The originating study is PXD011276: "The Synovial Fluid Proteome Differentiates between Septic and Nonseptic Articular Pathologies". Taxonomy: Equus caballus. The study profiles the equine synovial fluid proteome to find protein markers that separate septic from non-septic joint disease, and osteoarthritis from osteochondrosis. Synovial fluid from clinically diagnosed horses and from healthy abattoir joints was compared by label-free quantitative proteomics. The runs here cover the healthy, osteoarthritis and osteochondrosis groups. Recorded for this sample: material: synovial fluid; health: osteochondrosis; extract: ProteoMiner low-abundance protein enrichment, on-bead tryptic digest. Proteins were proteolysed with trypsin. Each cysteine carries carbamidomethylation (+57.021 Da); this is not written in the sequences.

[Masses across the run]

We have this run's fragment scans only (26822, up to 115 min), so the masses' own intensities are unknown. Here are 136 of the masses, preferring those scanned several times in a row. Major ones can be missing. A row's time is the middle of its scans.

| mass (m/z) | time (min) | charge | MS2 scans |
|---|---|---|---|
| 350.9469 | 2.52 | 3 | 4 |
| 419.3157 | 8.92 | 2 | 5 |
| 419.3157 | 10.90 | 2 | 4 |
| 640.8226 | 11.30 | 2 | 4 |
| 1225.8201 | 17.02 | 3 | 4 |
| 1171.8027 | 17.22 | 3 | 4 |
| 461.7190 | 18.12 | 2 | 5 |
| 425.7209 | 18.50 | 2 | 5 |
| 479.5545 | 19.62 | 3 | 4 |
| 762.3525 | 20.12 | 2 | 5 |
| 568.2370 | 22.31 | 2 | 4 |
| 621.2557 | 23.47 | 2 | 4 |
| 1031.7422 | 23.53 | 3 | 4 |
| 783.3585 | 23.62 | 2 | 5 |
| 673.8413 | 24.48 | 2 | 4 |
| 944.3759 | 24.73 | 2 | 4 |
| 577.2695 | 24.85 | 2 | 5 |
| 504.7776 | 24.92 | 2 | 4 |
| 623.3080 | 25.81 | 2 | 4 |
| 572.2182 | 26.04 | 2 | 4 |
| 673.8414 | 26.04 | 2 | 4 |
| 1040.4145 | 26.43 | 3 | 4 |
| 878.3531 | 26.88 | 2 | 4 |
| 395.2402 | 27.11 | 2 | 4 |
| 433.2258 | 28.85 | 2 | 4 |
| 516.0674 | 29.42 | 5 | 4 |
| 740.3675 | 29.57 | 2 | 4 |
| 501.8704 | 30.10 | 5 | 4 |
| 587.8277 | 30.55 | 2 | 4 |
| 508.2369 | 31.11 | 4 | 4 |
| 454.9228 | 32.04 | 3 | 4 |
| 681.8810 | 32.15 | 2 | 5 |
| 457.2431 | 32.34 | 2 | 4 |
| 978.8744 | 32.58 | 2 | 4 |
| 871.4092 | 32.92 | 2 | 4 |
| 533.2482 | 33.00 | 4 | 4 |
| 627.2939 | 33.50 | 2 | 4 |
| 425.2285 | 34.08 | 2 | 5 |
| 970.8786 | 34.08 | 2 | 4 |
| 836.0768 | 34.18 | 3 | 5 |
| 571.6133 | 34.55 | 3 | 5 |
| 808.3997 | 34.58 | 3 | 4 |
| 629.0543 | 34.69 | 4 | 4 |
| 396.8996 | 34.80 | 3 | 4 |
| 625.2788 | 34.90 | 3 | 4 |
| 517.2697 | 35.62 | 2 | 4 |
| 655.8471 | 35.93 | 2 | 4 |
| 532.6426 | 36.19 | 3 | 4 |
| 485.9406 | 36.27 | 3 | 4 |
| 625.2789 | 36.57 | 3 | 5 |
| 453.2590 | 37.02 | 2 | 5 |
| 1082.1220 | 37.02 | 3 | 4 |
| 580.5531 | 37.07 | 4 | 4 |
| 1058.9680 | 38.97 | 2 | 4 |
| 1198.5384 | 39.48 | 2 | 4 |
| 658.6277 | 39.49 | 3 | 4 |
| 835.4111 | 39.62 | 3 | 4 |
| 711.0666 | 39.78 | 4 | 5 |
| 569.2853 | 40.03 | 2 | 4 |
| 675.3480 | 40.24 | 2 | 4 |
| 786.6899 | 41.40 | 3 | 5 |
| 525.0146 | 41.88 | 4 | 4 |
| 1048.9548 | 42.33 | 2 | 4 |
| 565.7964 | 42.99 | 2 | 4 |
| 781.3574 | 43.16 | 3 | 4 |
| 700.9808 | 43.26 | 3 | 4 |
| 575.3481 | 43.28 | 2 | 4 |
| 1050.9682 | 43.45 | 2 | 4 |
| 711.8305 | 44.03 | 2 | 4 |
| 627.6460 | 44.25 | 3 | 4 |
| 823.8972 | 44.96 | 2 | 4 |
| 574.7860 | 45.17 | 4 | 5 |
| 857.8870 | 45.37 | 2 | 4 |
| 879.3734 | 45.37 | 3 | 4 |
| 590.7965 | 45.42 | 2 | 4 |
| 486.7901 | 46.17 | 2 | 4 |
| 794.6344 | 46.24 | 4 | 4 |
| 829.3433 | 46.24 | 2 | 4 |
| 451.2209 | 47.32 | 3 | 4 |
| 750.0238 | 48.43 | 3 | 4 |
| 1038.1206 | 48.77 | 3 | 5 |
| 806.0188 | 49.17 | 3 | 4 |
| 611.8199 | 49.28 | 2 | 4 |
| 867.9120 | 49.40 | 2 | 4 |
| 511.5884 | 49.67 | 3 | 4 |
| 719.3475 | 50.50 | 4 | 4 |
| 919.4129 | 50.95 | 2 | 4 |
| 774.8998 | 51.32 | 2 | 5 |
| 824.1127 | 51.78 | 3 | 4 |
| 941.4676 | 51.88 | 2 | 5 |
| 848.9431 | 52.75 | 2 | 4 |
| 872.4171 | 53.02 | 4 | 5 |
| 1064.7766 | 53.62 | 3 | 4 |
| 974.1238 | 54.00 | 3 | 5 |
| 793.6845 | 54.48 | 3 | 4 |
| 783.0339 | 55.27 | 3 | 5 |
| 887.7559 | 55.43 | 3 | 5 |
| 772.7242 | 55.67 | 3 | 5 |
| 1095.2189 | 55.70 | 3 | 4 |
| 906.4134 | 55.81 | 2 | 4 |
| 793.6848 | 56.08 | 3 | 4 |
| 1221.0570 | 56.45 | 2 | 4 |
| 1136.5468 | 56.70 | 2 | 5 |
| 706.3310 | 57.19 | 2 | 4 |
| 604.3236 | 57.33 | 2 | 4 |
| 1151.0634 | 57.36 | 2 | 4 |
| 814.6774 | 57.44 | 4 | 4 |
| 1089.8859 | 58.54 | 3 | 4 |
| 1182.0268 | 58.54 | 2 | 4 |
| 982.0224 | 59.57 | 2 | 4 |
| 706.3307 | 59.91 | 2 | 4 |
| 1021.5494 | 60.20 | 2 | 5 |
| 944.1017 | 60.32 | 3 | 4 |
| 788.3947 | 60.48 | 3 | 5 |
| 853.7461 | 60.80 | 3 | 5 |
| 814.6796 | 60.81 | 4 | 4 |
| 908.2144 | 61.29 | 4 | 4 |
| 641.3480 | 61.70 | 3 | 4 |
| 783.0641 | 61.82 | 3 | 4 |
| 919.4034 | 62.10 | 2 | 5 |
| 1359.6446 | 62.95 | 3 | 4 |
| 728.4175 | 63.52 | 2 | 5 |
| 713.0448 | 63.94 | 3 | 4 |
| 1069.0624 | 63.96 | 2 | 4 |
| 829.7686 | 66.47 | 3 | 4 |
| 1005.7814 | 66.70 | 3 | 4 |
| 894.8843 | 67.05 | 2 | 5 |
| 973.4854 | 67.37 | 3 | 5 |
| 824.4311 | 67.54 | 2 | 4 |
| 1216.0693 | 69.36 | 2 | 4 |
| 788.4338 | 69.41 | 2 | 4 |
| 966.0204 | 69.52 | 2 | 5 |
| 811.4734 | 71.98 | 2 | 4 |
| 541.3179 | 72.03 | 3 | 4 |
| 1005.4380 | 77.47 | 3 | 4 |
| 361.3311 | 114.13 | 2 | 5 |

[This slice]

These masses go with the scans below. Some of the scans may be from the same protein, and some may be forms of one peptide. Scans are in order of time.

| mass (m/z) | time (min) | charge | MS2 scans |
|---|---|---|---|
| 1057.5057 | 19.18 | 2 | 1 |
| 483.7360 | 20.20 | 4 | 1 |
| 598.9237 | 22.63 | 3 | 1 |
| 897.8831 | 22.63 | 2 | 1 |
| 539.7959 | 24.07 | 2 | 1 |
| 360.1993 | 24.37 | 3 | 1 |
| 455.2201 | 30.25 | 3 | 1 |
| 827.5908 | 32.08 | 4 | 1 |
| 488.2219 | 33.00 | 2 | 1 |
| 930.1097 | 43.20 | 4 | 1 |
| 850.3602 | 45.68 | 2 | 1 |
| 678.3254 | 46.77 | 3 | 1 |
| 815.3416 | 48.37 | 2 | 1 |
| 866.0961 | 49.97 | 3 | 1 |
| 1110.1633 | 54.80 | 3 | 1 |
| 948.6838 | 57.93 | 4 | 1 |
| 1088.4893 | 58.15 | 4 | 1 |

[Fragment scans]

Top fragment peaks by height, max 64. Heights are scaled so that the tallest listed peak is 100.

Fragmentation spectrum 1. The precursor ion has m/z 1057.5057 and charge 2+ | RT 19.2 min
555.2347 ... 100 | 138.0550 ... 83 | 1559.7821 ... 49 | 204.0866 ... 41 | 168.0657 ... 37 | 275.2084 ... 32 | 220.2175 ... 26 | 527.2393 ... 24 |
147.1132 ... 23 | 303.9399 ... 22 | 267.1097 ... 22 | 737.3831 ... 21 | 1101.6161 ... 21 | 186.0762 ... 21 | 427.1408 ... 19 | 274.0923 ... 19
Suggested sequence: KCEHPNSCPLSAEESIKK (about even, 60%)
Explained peaks:
ion	m/z
y1	147.1132
y2	275.2084
y10	1101.6161
y14	1559.7821
b4	555.2347
a4	527.2393
int. EH	267.1097
int. CEH	427.1408

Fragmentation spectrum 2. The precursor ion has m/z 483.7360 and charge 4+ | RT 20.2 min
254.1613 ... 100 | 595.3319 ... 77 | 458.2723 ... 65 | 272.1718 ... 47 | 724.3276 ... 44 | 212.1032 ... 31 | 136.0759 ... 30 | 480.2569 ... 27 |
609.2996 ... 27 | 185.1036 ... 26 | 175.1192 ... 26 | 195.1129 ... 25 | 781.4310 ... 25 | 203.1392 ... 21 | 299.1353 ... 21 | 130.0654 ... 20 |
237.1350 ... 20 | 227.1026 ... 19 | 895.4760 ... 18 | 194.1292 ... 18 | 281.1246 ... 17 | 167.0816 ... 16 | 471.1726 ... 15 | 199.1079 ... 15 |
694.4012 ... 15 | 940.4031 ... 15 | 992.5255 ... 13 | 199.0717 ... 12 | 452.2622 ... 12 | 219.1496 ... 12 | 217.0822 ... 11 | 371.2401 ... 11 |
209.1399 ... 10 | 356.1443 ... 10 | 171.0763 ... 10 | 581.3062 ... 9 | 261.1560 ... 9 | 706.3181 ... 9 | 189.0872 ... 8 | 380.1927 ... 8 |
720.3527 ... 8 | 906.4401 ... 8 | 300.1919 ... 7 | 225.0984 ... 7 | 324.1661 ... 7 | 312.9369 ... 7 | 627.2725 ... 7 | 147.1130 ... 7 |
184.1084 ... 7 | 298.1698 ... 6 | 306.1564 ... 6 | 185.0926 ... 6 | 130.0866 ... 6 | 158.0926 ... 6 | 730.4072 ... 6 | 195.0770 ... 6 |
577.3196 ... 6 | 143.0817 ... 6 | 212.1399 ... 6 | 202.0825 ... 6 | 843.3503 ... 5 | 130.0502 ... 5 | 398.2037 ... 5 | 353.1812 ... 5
Suggested sequence: PRPEEDTDPNSVHSVPR (almost certain, 99%)
Explained peaks:
ion	m/z
y1	175.1192
y2	272.1718
y3	371.2401
y4	458.2723
y5	595.3319
y5^2+	298.1698
y6	694.4012
y7	781.4310
y8	895.4760
y9	992.5255
b2	254.1613
b4	480.2569
b5	609.2996
b6	724.3276
b8	940.4031
y1-17	158.0926
y5-18	577.3196
b2-17	237.1350
b6-18	706.3181
a4	452.2622
a5	581.3062
int. PN-28	184.1084
int. DT-28	189.0872
int. DT-18	199.0717
int. PE-28	199.1079
int. NS	202.0825
int. PN	212.1032
int. DT	217.0822
int. HS	225.0984
int. PE	227.1026
int. PNS-18	281.1246
int. PNS	299.1353
int. SVH-18	306.1564
int. SVH	324.1661
int. PEE	356.1443
int. PNSV	398.2037
int. PEED	471.1726

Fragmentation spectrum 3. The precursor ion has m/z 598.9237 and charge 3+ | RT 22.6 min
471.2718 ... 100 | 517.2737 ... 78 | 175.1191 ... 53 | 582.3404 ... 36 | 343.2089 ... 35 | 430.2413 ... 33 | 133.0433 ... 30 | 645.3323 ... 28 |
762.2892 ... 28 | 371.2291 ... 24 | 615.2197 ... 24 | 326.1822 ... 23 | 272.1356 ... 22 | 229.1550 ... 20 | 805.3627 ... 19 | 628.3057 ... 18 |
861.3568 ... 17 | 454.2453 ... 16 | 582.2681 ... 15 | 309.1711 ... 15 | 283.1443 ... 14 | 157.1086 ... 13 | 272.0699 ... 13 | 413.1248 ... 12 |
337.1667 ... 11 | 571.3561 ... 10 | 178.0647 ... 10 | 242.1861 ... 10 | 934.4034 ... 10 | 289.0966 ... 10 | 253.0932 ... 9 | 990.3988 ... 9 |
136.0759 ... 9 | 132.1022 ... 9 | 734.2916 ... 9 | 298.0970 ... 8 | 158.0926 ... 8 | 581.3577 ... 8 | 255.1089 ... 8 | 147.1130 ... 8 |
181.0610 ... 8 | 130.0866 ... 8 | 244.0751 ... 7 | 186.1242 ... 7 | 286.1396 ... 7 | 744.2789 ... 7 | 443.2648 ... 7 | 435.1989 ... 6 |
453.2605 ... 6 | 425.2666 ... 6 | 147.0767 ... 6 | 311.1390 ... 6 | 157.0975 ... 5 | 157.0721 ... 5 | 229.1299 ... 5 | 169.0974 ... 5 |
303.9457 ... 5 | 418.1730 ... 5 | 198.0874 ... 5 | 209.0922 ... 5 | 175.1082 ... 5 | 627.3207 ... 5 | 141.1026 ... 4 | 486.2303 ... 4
Suggested sequence: TTCHDFVECQSSPAR (almost certain, 99%)
Explained peaks:
ion	m/z
y1	175.1191
y3	343.2089
y4	430.2413
y5	517.2737
y6	645.3323
y7	805.3627
y8	934.4034
b5	615.2197
b6	762.2892
b7	861.3568
b8	990.3988
y1-18	157.1086
y1-17	158.0926
y2-17	229.1299
y3-17	326.1822
y6-18	627.3207
y6-17	628.3057
b6-18	744.2789
a2	175.1082
a6	734.2916
int. PA-28	141.1026
int. PA	169.0974
int. HD	253.0932
int. CQ	289.0966
int. CH	298.0970
int. CHD	413.1248
C(cam) immonium	133.0433

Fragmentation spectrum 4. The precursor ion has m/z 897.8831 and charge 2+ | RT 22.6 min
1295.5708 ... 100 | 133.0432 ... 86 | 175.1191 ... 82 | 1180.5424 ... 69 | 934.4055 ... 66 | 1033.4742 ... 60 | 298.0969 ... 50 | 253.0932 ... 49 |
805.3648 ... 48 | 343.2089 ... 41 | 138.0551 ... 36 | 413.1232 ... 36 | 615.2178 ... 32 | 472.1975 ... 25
The same neutral mass as scan 3, in a different charge state and at about the same time. Recurring here: scan 3's b5, y1, y3, y7 and y8.
Suggested sequence: TTCHDFVECQSSPAR (almost certain, 99%)
Explained peaks:
ion	m/z
y1	175.1191
y3	343.2089
y7	805.3648
y8	934.4055
y9	1033.4742
y10	1180.5424
y11	1295.5708
b5	615.2178
int. HD	253.0932
int. CH	298.0969
int. CHD	413.1232
C(cam) immonium	133.0432

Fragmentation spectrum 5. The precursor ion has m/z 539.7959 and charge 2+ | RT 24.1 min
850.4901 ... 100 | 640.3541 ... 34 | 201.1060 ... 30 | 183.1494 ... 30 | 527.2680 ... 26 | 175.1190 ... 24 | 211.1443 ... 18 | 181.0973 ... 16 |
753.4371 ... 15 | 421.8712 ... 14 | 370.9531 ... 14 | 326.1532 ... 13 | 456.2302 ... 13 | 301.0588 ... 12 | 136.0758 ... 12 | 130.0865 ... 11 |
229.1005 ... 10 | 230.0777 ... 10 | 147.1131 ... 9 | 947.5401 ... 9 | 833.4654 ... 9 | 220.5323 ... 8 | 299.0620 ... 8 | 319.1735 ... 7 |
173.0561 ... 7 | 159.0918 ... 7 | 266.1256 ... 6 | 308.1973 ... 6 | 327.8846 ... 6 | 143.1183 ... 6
Suggested sequence: MPPIIAHGSR (almost certain, 99%)
Explained peaks:
ion	m/z
y1	175.1190
y3	319.1735
y4	456.2302
y5	527.2680
y6	640.3541
y7	753.4371
y8	850.4901
y9	947.5401
b2	229.1005
b3	326.1532
y8-17	833.4654
a2	201.1060
int. PI-28	183.1494
int. PI	211.1443
int. AHG	266.1256
int. PPI	308.1973

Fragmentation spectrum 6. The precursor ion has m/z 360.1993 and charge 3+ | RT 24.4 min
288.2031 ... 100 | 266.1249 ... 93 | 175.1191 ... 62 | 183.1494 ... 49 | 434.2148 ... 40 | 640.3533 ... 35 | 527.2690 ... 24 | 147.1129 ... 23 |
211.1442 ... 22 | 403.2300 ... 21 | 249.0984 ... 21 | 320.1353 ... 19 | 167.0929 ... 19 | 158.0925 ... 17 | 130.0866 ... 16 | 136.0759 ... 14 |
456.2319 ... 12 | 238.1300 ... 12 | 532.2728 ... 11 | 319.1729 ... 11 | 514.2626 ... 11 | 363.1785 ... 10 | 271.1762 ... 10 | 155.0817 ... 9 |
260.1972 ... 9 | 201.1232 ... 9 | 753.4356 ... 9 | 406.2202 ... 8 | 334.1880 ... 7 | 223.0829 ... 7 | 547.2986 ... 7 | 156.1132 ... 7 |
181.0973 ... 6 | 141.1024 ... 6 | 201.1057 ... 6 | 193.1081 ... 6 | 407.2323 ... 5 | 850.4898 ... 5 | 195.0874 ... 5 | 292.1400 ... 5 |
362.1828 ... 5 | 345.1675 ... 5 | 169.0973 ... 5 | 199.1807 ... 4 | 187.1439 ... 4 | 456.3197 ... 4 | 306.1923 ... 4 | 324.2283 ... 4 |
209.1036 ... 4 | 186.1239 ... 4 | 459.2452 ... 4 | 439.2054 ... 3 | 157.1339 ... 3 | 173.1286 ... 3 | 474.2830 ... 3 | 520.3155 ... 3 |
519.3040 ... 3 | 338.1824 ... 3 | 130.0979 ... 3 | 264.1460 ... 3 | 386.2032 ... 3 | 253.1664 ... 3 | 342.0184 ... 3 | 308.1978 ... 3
Same neutral mass as scan 5, in a different charge state and at about the same time. The peaks in common include that scan's y1, y3, y4, y5, y6, y7 and y8.
Suggested sequence: MPPIIAHGSR (almost certain, 99%)
Explained peaks:
ion	m/z
y1	175.1191
y3	319.1729
y4	456.2319
y5	527.2690
y6	640.3533
y7	753.4356
y8	850.4898
y1-17	158.0925
y4-17	439.2054
a2	201.1057
int. AHG	266.1249
int. PPI	308.1978
int. PII	324.2283

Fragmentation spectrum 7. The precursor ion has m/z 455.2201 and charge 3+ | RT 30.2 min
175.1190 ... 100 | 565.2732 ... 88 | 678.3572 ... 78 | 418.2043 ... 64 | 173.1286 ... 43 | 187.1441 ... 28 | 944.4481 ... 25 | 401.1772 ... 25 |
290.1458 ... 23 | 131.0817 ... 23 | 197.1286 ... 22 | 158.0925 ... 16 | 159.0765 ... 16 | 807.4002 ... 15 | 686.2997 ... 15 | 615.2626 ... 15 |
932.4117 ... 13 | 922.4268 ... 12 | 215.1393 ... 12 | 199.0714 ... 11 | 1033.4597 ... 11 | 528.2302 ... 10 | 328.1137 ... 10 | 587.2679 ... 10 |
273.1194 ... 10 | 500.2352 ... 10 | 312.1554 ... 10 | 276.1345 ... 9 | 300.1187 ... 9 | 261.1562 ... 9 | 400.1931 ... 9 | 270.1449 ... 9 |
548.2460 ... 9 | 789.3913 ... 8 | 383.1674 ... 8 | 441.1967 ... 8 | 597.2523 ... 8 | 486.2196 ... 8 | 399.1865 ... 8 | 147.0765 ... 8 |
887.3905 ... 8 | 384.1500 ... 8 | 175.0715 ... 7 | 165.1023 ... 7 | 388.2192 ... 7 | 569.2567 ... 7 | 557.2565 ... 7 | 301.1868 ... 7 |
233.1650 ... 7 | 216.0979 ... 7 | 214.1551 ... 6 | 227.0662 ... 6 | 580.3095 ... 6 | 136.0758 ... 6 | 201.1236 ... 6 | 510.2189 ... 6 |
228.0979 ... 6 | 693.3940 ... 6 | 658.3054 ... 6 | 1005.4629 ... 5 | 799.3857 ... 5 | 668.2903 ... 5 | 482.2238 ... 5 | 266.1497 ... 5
Suggested sequence: no peptide assigned

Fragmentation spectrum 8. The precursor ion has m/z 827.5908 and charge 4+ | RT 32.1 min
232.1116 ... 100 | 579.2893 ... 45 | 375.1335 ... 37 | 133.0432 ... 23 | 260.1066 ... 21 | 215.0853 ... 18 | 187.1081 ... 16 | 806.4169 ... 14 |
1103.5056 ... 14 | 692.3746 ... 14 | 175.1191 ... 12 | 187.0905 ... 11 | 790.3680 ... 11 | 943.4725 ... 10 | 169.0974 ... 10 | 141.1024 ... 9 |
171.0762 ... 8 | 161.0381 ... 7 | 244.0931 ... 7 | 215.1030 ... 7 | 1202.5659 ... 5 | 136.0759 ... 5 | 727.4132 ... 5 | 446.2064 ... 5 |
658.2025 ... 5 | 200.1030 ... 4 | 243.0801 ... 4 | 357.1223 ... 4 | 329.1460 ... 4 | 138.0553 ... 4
Suggested sequence: CVDVNECETGMHQCGEAQVCHNLPGSYR (highly likely, 90%)
Explained peaks:
ion	m/z
y1	175.1191
y5	579.2893
y6	692.3746
y7	806.4169
y8	943.4725
y9	1103.5056
y10	1202.5659
b2	260.1066
b3	375.1335
b3-18	357.1223
a1	133.0432
a2	232.1116
int. VD-28	187.1081
int. AQ	200.1030
int. VD	215.1030
int. NE	244.0931
int. DVN	329.1460
Y immonium	136.0759

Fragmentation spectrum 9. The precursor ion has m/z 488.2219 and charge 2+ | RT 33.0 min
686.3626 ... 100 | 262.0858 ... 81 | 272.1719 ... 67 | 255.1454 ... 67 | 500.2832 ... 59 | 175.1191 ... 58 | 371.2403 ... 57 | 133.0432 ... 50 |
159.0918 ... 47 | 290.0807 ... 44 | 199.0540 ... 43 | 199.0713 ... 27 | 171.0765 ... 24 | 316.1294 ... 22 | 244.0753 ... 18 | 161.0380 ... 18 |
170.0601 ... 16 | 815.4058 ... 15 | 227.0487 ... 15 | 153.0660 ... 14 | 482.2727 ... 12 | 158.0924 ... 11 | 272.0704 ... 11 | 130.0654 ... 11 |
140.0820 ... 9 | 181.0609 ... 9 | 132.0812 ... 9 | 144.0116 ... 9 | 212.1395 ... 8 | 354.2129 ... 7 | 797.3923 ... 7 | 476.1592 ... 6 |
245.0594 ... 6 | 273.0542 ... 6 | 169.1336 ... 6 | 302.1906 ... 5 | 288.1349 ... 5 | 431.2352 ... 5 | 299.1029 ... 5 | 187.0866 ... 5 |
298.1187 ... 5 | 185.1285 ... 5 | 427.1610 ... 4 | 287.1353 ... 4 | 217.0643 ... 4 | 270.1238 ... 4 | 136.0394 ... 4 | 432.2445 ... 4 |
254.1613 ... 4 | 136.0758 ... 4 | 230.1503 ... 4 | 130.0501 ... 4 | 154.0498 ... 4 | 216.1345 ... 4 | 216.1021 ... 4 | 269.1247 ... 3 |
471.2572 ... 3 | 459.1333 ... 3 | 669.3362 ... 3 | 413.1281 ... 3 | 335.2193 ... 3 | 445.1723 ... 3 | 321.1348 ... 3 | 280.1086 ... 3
Suggested sequence: CEWEVPR (almost certain, 99%)
Explained peaks:
ion	m/z
y1	175.1191
y2	272.1719
y3	371.2403
y4	500.2832
y5	686.3626
y6	815.4058
b2	290.0807
b3	476.1592
y1-17	158.0924
y2-18	254.1613
y2-17	255.1454
y3-17	354.2129
y4-18	482.2727
y5-17	669.3362
y6-18	797.3923
b2-18	272.0704
a1	133.0432
a2	262.0858
int. EW-28	288.1349
int. EW-18	298.1187
int. EW	316.1294
int. EWE-18	427.1610
int. EWE	445.1723
W immonium	159.0918

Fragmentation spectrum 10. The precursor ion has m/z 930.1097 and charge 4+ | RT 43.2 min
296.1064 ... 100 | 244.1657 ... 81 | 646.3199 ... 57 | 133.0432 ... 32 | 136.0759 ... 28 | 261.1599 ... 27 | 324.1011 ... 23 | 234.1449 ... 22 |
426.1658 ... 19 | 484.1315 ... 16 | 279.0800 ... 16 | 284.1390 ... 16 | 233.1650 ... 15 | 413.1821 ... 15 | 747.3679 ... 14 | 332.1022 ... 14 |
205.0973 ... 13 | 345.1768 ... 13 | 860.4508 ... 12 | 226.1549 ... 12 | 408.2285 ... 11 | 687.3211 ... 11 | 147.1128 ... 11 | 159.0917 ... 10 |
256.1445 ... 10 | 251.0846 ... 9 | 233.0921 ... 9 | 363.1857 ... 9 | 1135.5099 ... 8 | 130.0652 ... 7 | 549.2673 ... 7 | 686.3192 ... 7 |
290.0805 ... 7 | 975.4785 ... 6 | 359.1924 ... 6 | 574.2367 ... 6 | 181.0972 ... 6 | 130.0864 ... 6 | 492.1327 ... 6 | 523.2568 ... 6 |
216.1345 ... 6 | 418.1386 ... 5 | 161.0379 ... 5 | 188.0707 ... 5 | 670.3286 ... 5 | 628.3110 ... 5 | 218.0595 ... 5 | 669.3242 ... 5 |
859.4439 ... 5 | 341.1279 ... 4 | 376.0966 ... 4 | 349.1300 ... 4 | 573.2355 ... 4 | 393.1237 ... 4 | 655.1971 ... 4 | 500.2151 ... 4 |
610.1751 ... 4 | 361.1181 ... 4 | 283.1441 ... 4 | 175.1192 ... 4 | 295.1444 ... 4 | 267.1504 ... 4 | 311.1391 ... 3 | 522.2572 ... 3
Suggested sequence: CYCGNCYCEAGWHGDKCEFQCDITPWESK (highly likely, 90%)
Explained peaks:
ion	m/z
y1	147.1128
y2	234.1449
y3	363.1857
y4	549.2673
y5	646.3199
y6	747.3679
y7	860.4508
y8	975.4785
y9	1135.5099
b2	324.1011
b3	484.1315
b5	655.1971
y1-17	130.0864
y2-18	216.1345
y3-18	345.1768
y5-18	628.3110
a1	133.0432
a2	296.1064
int. CG	218.0595
int. PW-28	256.1445
int. PW	284.1390
int. CE	290.0805
int. CGN	332.1022
int. CEA	361.1181
int. PWE	413.1821
int. CEAG	418.1386
int. CGNC	492.1327
int. PWES	500.2151
Y immonium	136.0759
W immonium	159.0917

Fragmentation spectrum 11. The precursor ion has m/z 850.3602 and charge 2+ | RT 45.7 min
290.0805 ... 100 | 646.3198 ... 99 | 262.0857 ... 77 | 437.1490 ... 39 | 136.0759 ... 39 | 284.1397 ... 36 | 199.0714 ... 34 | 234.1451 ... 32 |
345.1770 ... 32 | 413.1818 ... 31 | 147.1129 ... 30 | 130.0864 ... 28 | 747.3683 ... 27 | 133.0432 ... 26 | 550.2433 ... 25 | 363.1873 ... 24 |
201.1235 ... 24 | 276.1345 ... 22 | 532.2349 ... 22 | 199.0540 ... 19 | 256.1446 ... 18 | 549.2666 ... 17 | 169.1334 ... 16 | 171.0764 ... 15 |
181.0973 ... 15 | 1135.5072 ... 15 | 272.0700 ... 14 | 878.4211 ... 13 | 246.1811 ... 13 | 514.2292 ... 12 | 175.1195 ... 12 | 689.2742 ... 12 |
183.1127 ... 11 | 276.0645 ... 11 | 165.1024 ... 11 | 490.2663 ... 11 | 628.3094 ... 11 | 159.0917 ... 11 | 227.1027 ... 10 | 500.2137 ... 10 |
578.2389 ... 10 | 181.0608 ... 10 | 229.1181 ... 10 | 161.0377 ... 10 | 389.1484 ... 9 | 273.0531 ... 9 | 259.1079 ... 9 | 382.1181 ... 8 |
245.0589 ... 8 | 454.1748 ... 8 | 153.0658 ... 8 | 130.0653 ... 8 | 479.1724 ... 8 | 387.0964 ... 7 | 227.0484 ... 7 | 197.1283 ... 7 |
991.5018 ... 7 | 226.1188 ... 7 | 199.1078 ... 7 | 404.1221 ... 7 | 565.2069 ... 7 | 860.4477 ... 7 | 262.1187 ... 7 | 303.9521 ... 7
Compared with scan 10, this peptide measures about 2017.70 Da lighter. Recurring here: that scan's y1, y2, y3, y4, y5, y6, y7 and y9.
Suggested sequence: CEFQCDITPWESK (almost certain, 99%)
Explained peaks:
ion	m/z
y1	147.1129
y2	234.1451
y3	363.1873
y4	549.2666
y5	646.3198
y6	747.3683
y7	860.4477
y9	1135.5072
b2	290.0805
b3	437.1490
b4	565.2069
y1-17	130.0864
y3-18	345.1770
y4-17	532.2349
y5-18	628.3094
b2-18	272.0700
a1	133.0432
a2	262.0857
int. TP-18	181.0973
int. TP	199.1078
int. DI-28	201.1235
int. DI	229.1181
int. PW-28	256.1446
int. CD	276.0645
int. FQ	276.1345
int. PW	284.1397
int. CDI	389.1484
int. QCD	404.1221
int. PWE	413.1818
int. PWES	500.2137
int. TPWE	514.2292
W immonium	159.0917

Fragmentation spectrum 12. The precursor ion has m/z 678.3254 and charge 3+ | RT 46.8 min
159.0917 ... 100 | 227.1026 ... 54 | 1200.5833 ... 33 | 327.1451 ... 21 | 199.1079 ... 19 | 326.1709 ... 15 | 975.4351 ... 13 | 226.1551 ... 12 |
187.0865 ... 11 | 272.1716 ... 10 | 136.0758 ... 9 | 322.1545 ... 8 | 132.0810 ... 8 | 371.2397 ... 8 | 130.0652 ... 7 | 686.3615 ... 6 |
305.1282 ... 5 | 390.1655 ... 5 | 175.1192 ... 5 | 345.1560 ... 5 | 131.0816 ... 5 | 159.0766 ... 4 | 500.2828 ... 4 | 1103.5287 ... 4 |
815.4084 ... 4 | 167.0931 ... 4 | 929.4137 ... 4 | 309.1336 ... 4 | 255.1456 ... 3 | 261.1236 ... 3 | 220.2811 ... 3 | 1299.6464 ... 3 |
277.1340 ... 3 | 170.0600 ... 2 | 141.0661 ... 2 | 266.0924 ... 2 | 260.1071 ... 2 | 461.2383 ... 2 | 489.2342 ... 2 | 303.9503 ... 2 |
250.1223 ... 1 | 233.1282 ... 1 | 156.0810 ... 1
Relative to scan 9, this peptide measures about 1057.53 Da heavier. The peaks in common include that scan's y1, y2, y3, y4, y5 and y6.
Suggested sequence: GTWYPEVPKCEWEVPR (almost certain, 99%)
Explained peaks:
ion	m/z
y1	175.1192
y2	272.1716
y3	371.2397
y4	500.2828
y5	686.3615
y6	815.4084
y7	975.4351
y8	1103.5287
y9	1200.5833
y10	1299.6464
b2	159.0766
b3	345.1560
y2-17	255.1456
b2-18	141.0661
b3-18	327.1451
a2	131.0816
int. PE-28	199.1079
int. PK	226.1551
int. PE	227.1026
int. YP-28	233.1282
int. YP	261.1236
int. PEV	326.1709
int. YPE	390.1655
int. YPEV	489.2342
Y immonium	136.0758
W immonium	159.0917

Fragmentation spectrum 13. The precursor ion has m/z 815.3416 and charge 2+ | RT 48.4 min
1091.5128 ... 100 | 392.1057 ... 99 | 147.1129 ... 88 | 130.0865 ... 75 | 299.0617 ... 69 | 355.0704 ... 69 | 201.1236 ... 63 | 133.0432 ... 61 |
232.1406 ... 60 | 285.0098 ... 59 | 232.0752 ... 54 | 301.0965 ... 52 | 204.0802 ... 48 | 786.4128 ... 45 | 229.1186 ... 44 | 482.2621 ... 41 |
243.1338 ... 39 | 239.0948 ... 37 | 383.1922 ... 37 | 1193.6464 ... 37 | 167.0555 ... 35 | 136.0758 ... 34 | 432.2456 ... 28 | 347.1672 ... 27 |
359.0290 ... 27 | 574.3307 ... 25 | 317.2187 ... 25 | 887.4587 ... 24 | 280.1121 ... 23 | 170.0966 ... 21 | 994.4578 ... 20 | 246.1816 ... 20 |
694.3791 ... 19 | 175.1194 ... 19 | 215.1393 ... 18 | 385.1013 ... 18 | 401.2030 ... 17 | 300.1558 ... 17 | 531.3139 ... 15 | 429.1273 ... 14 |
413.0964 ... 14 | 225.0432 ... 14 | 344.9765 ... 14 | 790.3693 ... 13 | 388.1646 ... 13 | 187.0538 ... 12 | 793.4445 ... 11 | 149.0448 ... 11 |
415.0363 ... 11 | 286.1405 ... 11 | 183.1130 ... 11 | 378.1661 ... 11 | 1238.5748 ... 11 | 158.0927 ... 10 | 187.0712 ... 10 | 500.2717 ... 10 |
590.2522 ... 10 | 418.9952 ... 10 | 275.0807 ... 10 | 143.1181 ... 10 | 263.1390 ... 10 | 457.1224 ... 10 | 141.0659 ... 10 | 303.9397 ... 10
Suggested sequence: CACFPGFSLQDDGR (almost certain, 99%)
Explained peaks:
ion	m/z
y1	175.1194
y2	232.1406
y3	347.1672
y5	590.2522
y7	790.3693
y9	994.4578
y10	1091.5128
y11	1238.5748
b2	232.0752
b3	392.1057
y1-17	158.0927
a1	133.0432
a2	204.0802

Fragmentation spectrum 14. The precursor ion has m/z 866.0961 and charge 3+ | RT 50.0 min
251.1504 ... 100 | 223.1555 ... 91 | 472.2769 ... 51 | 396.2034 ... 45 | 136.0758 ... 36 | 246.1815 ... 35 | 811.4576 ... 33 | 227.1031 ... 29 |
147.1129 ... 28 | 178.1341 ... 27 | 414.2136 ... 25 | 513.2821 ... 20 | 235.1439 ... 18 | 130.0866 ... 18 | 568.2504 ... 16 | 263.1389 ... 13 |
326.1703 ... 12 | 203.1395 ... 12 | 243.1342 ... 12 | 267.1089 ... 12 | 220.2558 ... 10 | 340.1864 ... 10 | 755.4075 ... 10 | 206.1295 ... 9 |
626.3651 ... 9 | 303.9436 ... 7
Suggested sequence: HLYVLEFSDNPGFHEPLEPEVK (highly likely, 90%)
Explained peaks:
ion	m/z
y1	147.1129
y2	246.1815
y4	472.2769
y7	811.4576
b2	251.1504
b3	414.2136
b4	513.2821
b5	626.3651
b6	755.4075
y1-17	130.0866
b3-18	396.2034
a2	223.1555
int. EP	227.1031
int. YV-28	235.1439
int. LE	243.1342
int. YV	263.1389
int. HE	267.1089
int. PEV	326.1703
int. EPL	340.1864
int. PGFHE	568.2504
Y immonium	136.0758

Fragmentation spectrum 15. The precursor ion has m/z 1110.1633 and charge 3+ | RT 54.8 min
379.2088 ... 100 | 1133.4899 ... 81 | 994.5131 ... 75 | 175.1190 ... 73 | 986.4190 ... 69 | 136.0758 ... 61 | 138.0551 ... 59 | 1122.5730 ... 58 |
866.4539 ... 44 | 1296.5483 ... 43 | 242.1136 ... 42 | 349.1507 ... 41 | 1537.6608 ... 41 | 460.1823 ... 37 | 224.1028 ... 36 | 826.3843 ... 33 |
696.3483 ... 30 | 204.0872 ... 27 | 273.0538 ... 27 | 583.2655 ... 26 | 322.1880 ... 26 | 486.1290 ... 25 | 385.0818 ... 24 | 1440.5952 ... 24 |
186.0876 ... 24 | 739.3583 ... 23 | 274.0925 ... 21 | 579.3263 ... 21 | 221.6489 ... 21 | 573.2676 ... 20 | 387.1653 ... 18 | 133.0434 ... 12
Suggested sequence: QGYQLAEDGHTCTDIDECIQGAGILCTFR (highly likely, 90%)
Explained peaks:
ion	m/z
y1	175.1190
y2	322.1880
y4	583.2655
y5	696.3483
y7	866.4539
y9	994.5131
y10	1122.5730
b2	186.0876
b3	349.1507
b4-17	460.1823
b5-17	573.2676
C(cam) immonium	133.0434
Y immonium	136.0758

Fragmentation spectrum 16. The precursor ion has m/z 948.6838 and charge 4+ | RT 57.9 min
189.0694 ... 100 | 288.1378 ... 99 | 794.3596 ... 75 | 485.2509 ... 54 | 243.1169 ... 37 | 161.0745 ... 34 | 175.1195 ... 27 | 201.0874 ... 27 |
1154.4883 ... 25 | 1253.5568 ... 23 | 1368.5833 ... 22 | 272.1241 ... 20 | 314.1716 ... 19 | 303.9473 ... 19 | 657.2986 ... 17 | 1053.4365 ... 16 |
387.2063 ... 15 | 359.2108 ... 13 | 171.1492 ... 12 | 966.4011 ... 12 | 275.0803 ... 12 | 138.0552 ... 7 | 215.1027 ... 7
Suggested sequence: GMVVDENCNNLAEAVISVSGINHDVTSGDHGDYFR (highly likely, 90%)
Explained peaks:
ion	m/z
y1	175.1195
y3	485.2509
y5	657.2986
y6	794.3596
y8	966.4011
y9	1053.4365
y10	1154.4883
y11	1253.5568
y12	1368.5833
b2	189.0694
b3	288.1378
b4	387.2063
a2	161.0745
a4	359.2108
int. AE	201.0874
int. VD	215.1027
int. AEA	272.1241
int. NC	275.0803
int. VVD	314.1716

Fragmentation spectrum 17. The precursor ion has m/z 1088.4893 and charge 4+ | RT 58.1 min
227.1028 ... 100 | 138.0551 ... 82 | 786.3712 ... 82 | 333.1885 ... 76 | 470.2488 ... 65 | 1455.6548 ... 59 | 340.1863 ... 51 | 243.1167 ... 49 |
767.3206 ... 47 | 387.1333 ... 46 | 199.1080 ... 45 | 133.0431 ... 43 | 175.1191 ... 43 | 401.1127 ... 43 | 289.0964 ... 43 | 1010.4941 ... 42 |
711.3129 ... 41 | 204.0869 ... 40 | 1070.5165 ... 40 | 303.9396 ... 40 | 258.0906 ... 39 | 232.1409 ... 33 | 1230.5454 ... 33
Suggested sequence: ISCQFMLCPELPPNCIETVVAADSCPQCGQVGCVHTGR with an M+3 precursor (about even, 55%)
Explained peaks:
ion	m/z
y1	175.1191
y2	232.1409
y3	333.1885
y4	470.2488
y7	786.3712
y10	1070.5165
y11	1230.5454
y13	1455.6548
b6	767.3206
int. PE-28	199.1080
int. PE	227.1028
int. CP	258.0906
int. CQ	289.0964
int. PEL	340.1863
int. CPE	387.1333
int. PPNCIE	711.3129
C(cam) immonium	133.0431

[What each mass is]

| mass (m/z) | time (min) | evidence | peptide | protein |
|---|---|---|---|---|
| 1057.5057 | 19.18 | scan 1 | KCEHPNSCPLSAEESIKK (uncertain) | ITGBL1, if the peptide is right |
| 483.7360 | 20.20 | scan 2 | PRPEEDTDPNSVHSVPR | FBLN2 |
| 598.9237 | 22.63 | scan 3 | TTCHDFVECQSSPAR | FBLN2 |
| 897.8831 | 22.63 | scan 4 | TTCHDFVECQSSPAR | FBLN2 |
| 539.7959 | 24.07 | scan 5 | MPPIIAHGSR | Sushi domain-containing protein (F6YWC0) |
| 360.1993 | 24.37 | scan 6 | MPPIIAHGSR | Sushi domain-containing protein (F6YWC0) |
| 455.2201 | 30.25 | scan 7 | unlabelled | - |
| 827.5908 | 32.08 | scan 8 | CVDVNECETGMHQCGEAQVCHNLPGSYR | FBLN2 |
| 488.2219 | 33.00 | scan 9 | CEWEVPR | Sushi domain-containing protein (F6YWC0) |
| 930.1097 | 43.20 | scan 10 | CYCGNCYCEAGWHGDKCEFQCDITPWESK | ITGBL1 |
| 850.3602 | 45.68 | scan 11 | CEFQCDITPWESK | ITGBL1 |
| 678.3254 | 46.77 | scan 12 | GTWYPEVPKCEWEVPR | Sushi domain-containing protein (F6YWC0) |
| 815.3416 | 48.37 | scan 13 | CACFPGFSLQDDGR | FBLN2 |
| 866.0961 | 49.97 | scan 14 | HLYVLEFSDNPGFHEPLEPEVK | CPN1 |
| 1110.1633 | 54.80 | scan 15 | QGYQLAEDGHTCTDIDECIQGAGILCTFR | FBLN2 |
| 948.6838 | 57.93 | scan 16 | GMVVDENCNNLAEAVISVSGINHDVTSGDHGDYFR | CPN1 |
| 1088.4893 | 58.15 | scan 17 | ISCQFMLCPELPPNCIETVVAADSCPQCGQVGCVHTGR with an M+3 precursor (uncertain) | FBLN2, if the peptide is right |

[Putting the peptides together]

- Scans 2, 3, 4, 8, 13 and 15: 5 peptides of Fibulin-2 (FBLN2, F6YCN2). These scans cover residues 414-430, 628-641, 902-929, 1015-1043 and 1117-1131 of its 1230 residues. Scan 17 may belong here too.
- Scans 5, 6, 9 and 12: 3 peptides of Sushi domain-containing protein (LOC106783161, F6YWC0). These scans cover residues 36-45 and 137-152 of its 193 residues.
- Scans 10 and 11: 2 peptides of Integrin beta-like protein 1 (ITGBL1, A0A9L0SZM1). These scans cover residues 200-228 of its 494 residues. Scan 1 may belong here too.
- Scans 14 and 16: 2 peptides of Carboxypeptidase N catalytic chain (CPN1, F6WZA8). These scans cover residues 59-80 and 344-378 of its 462 residues.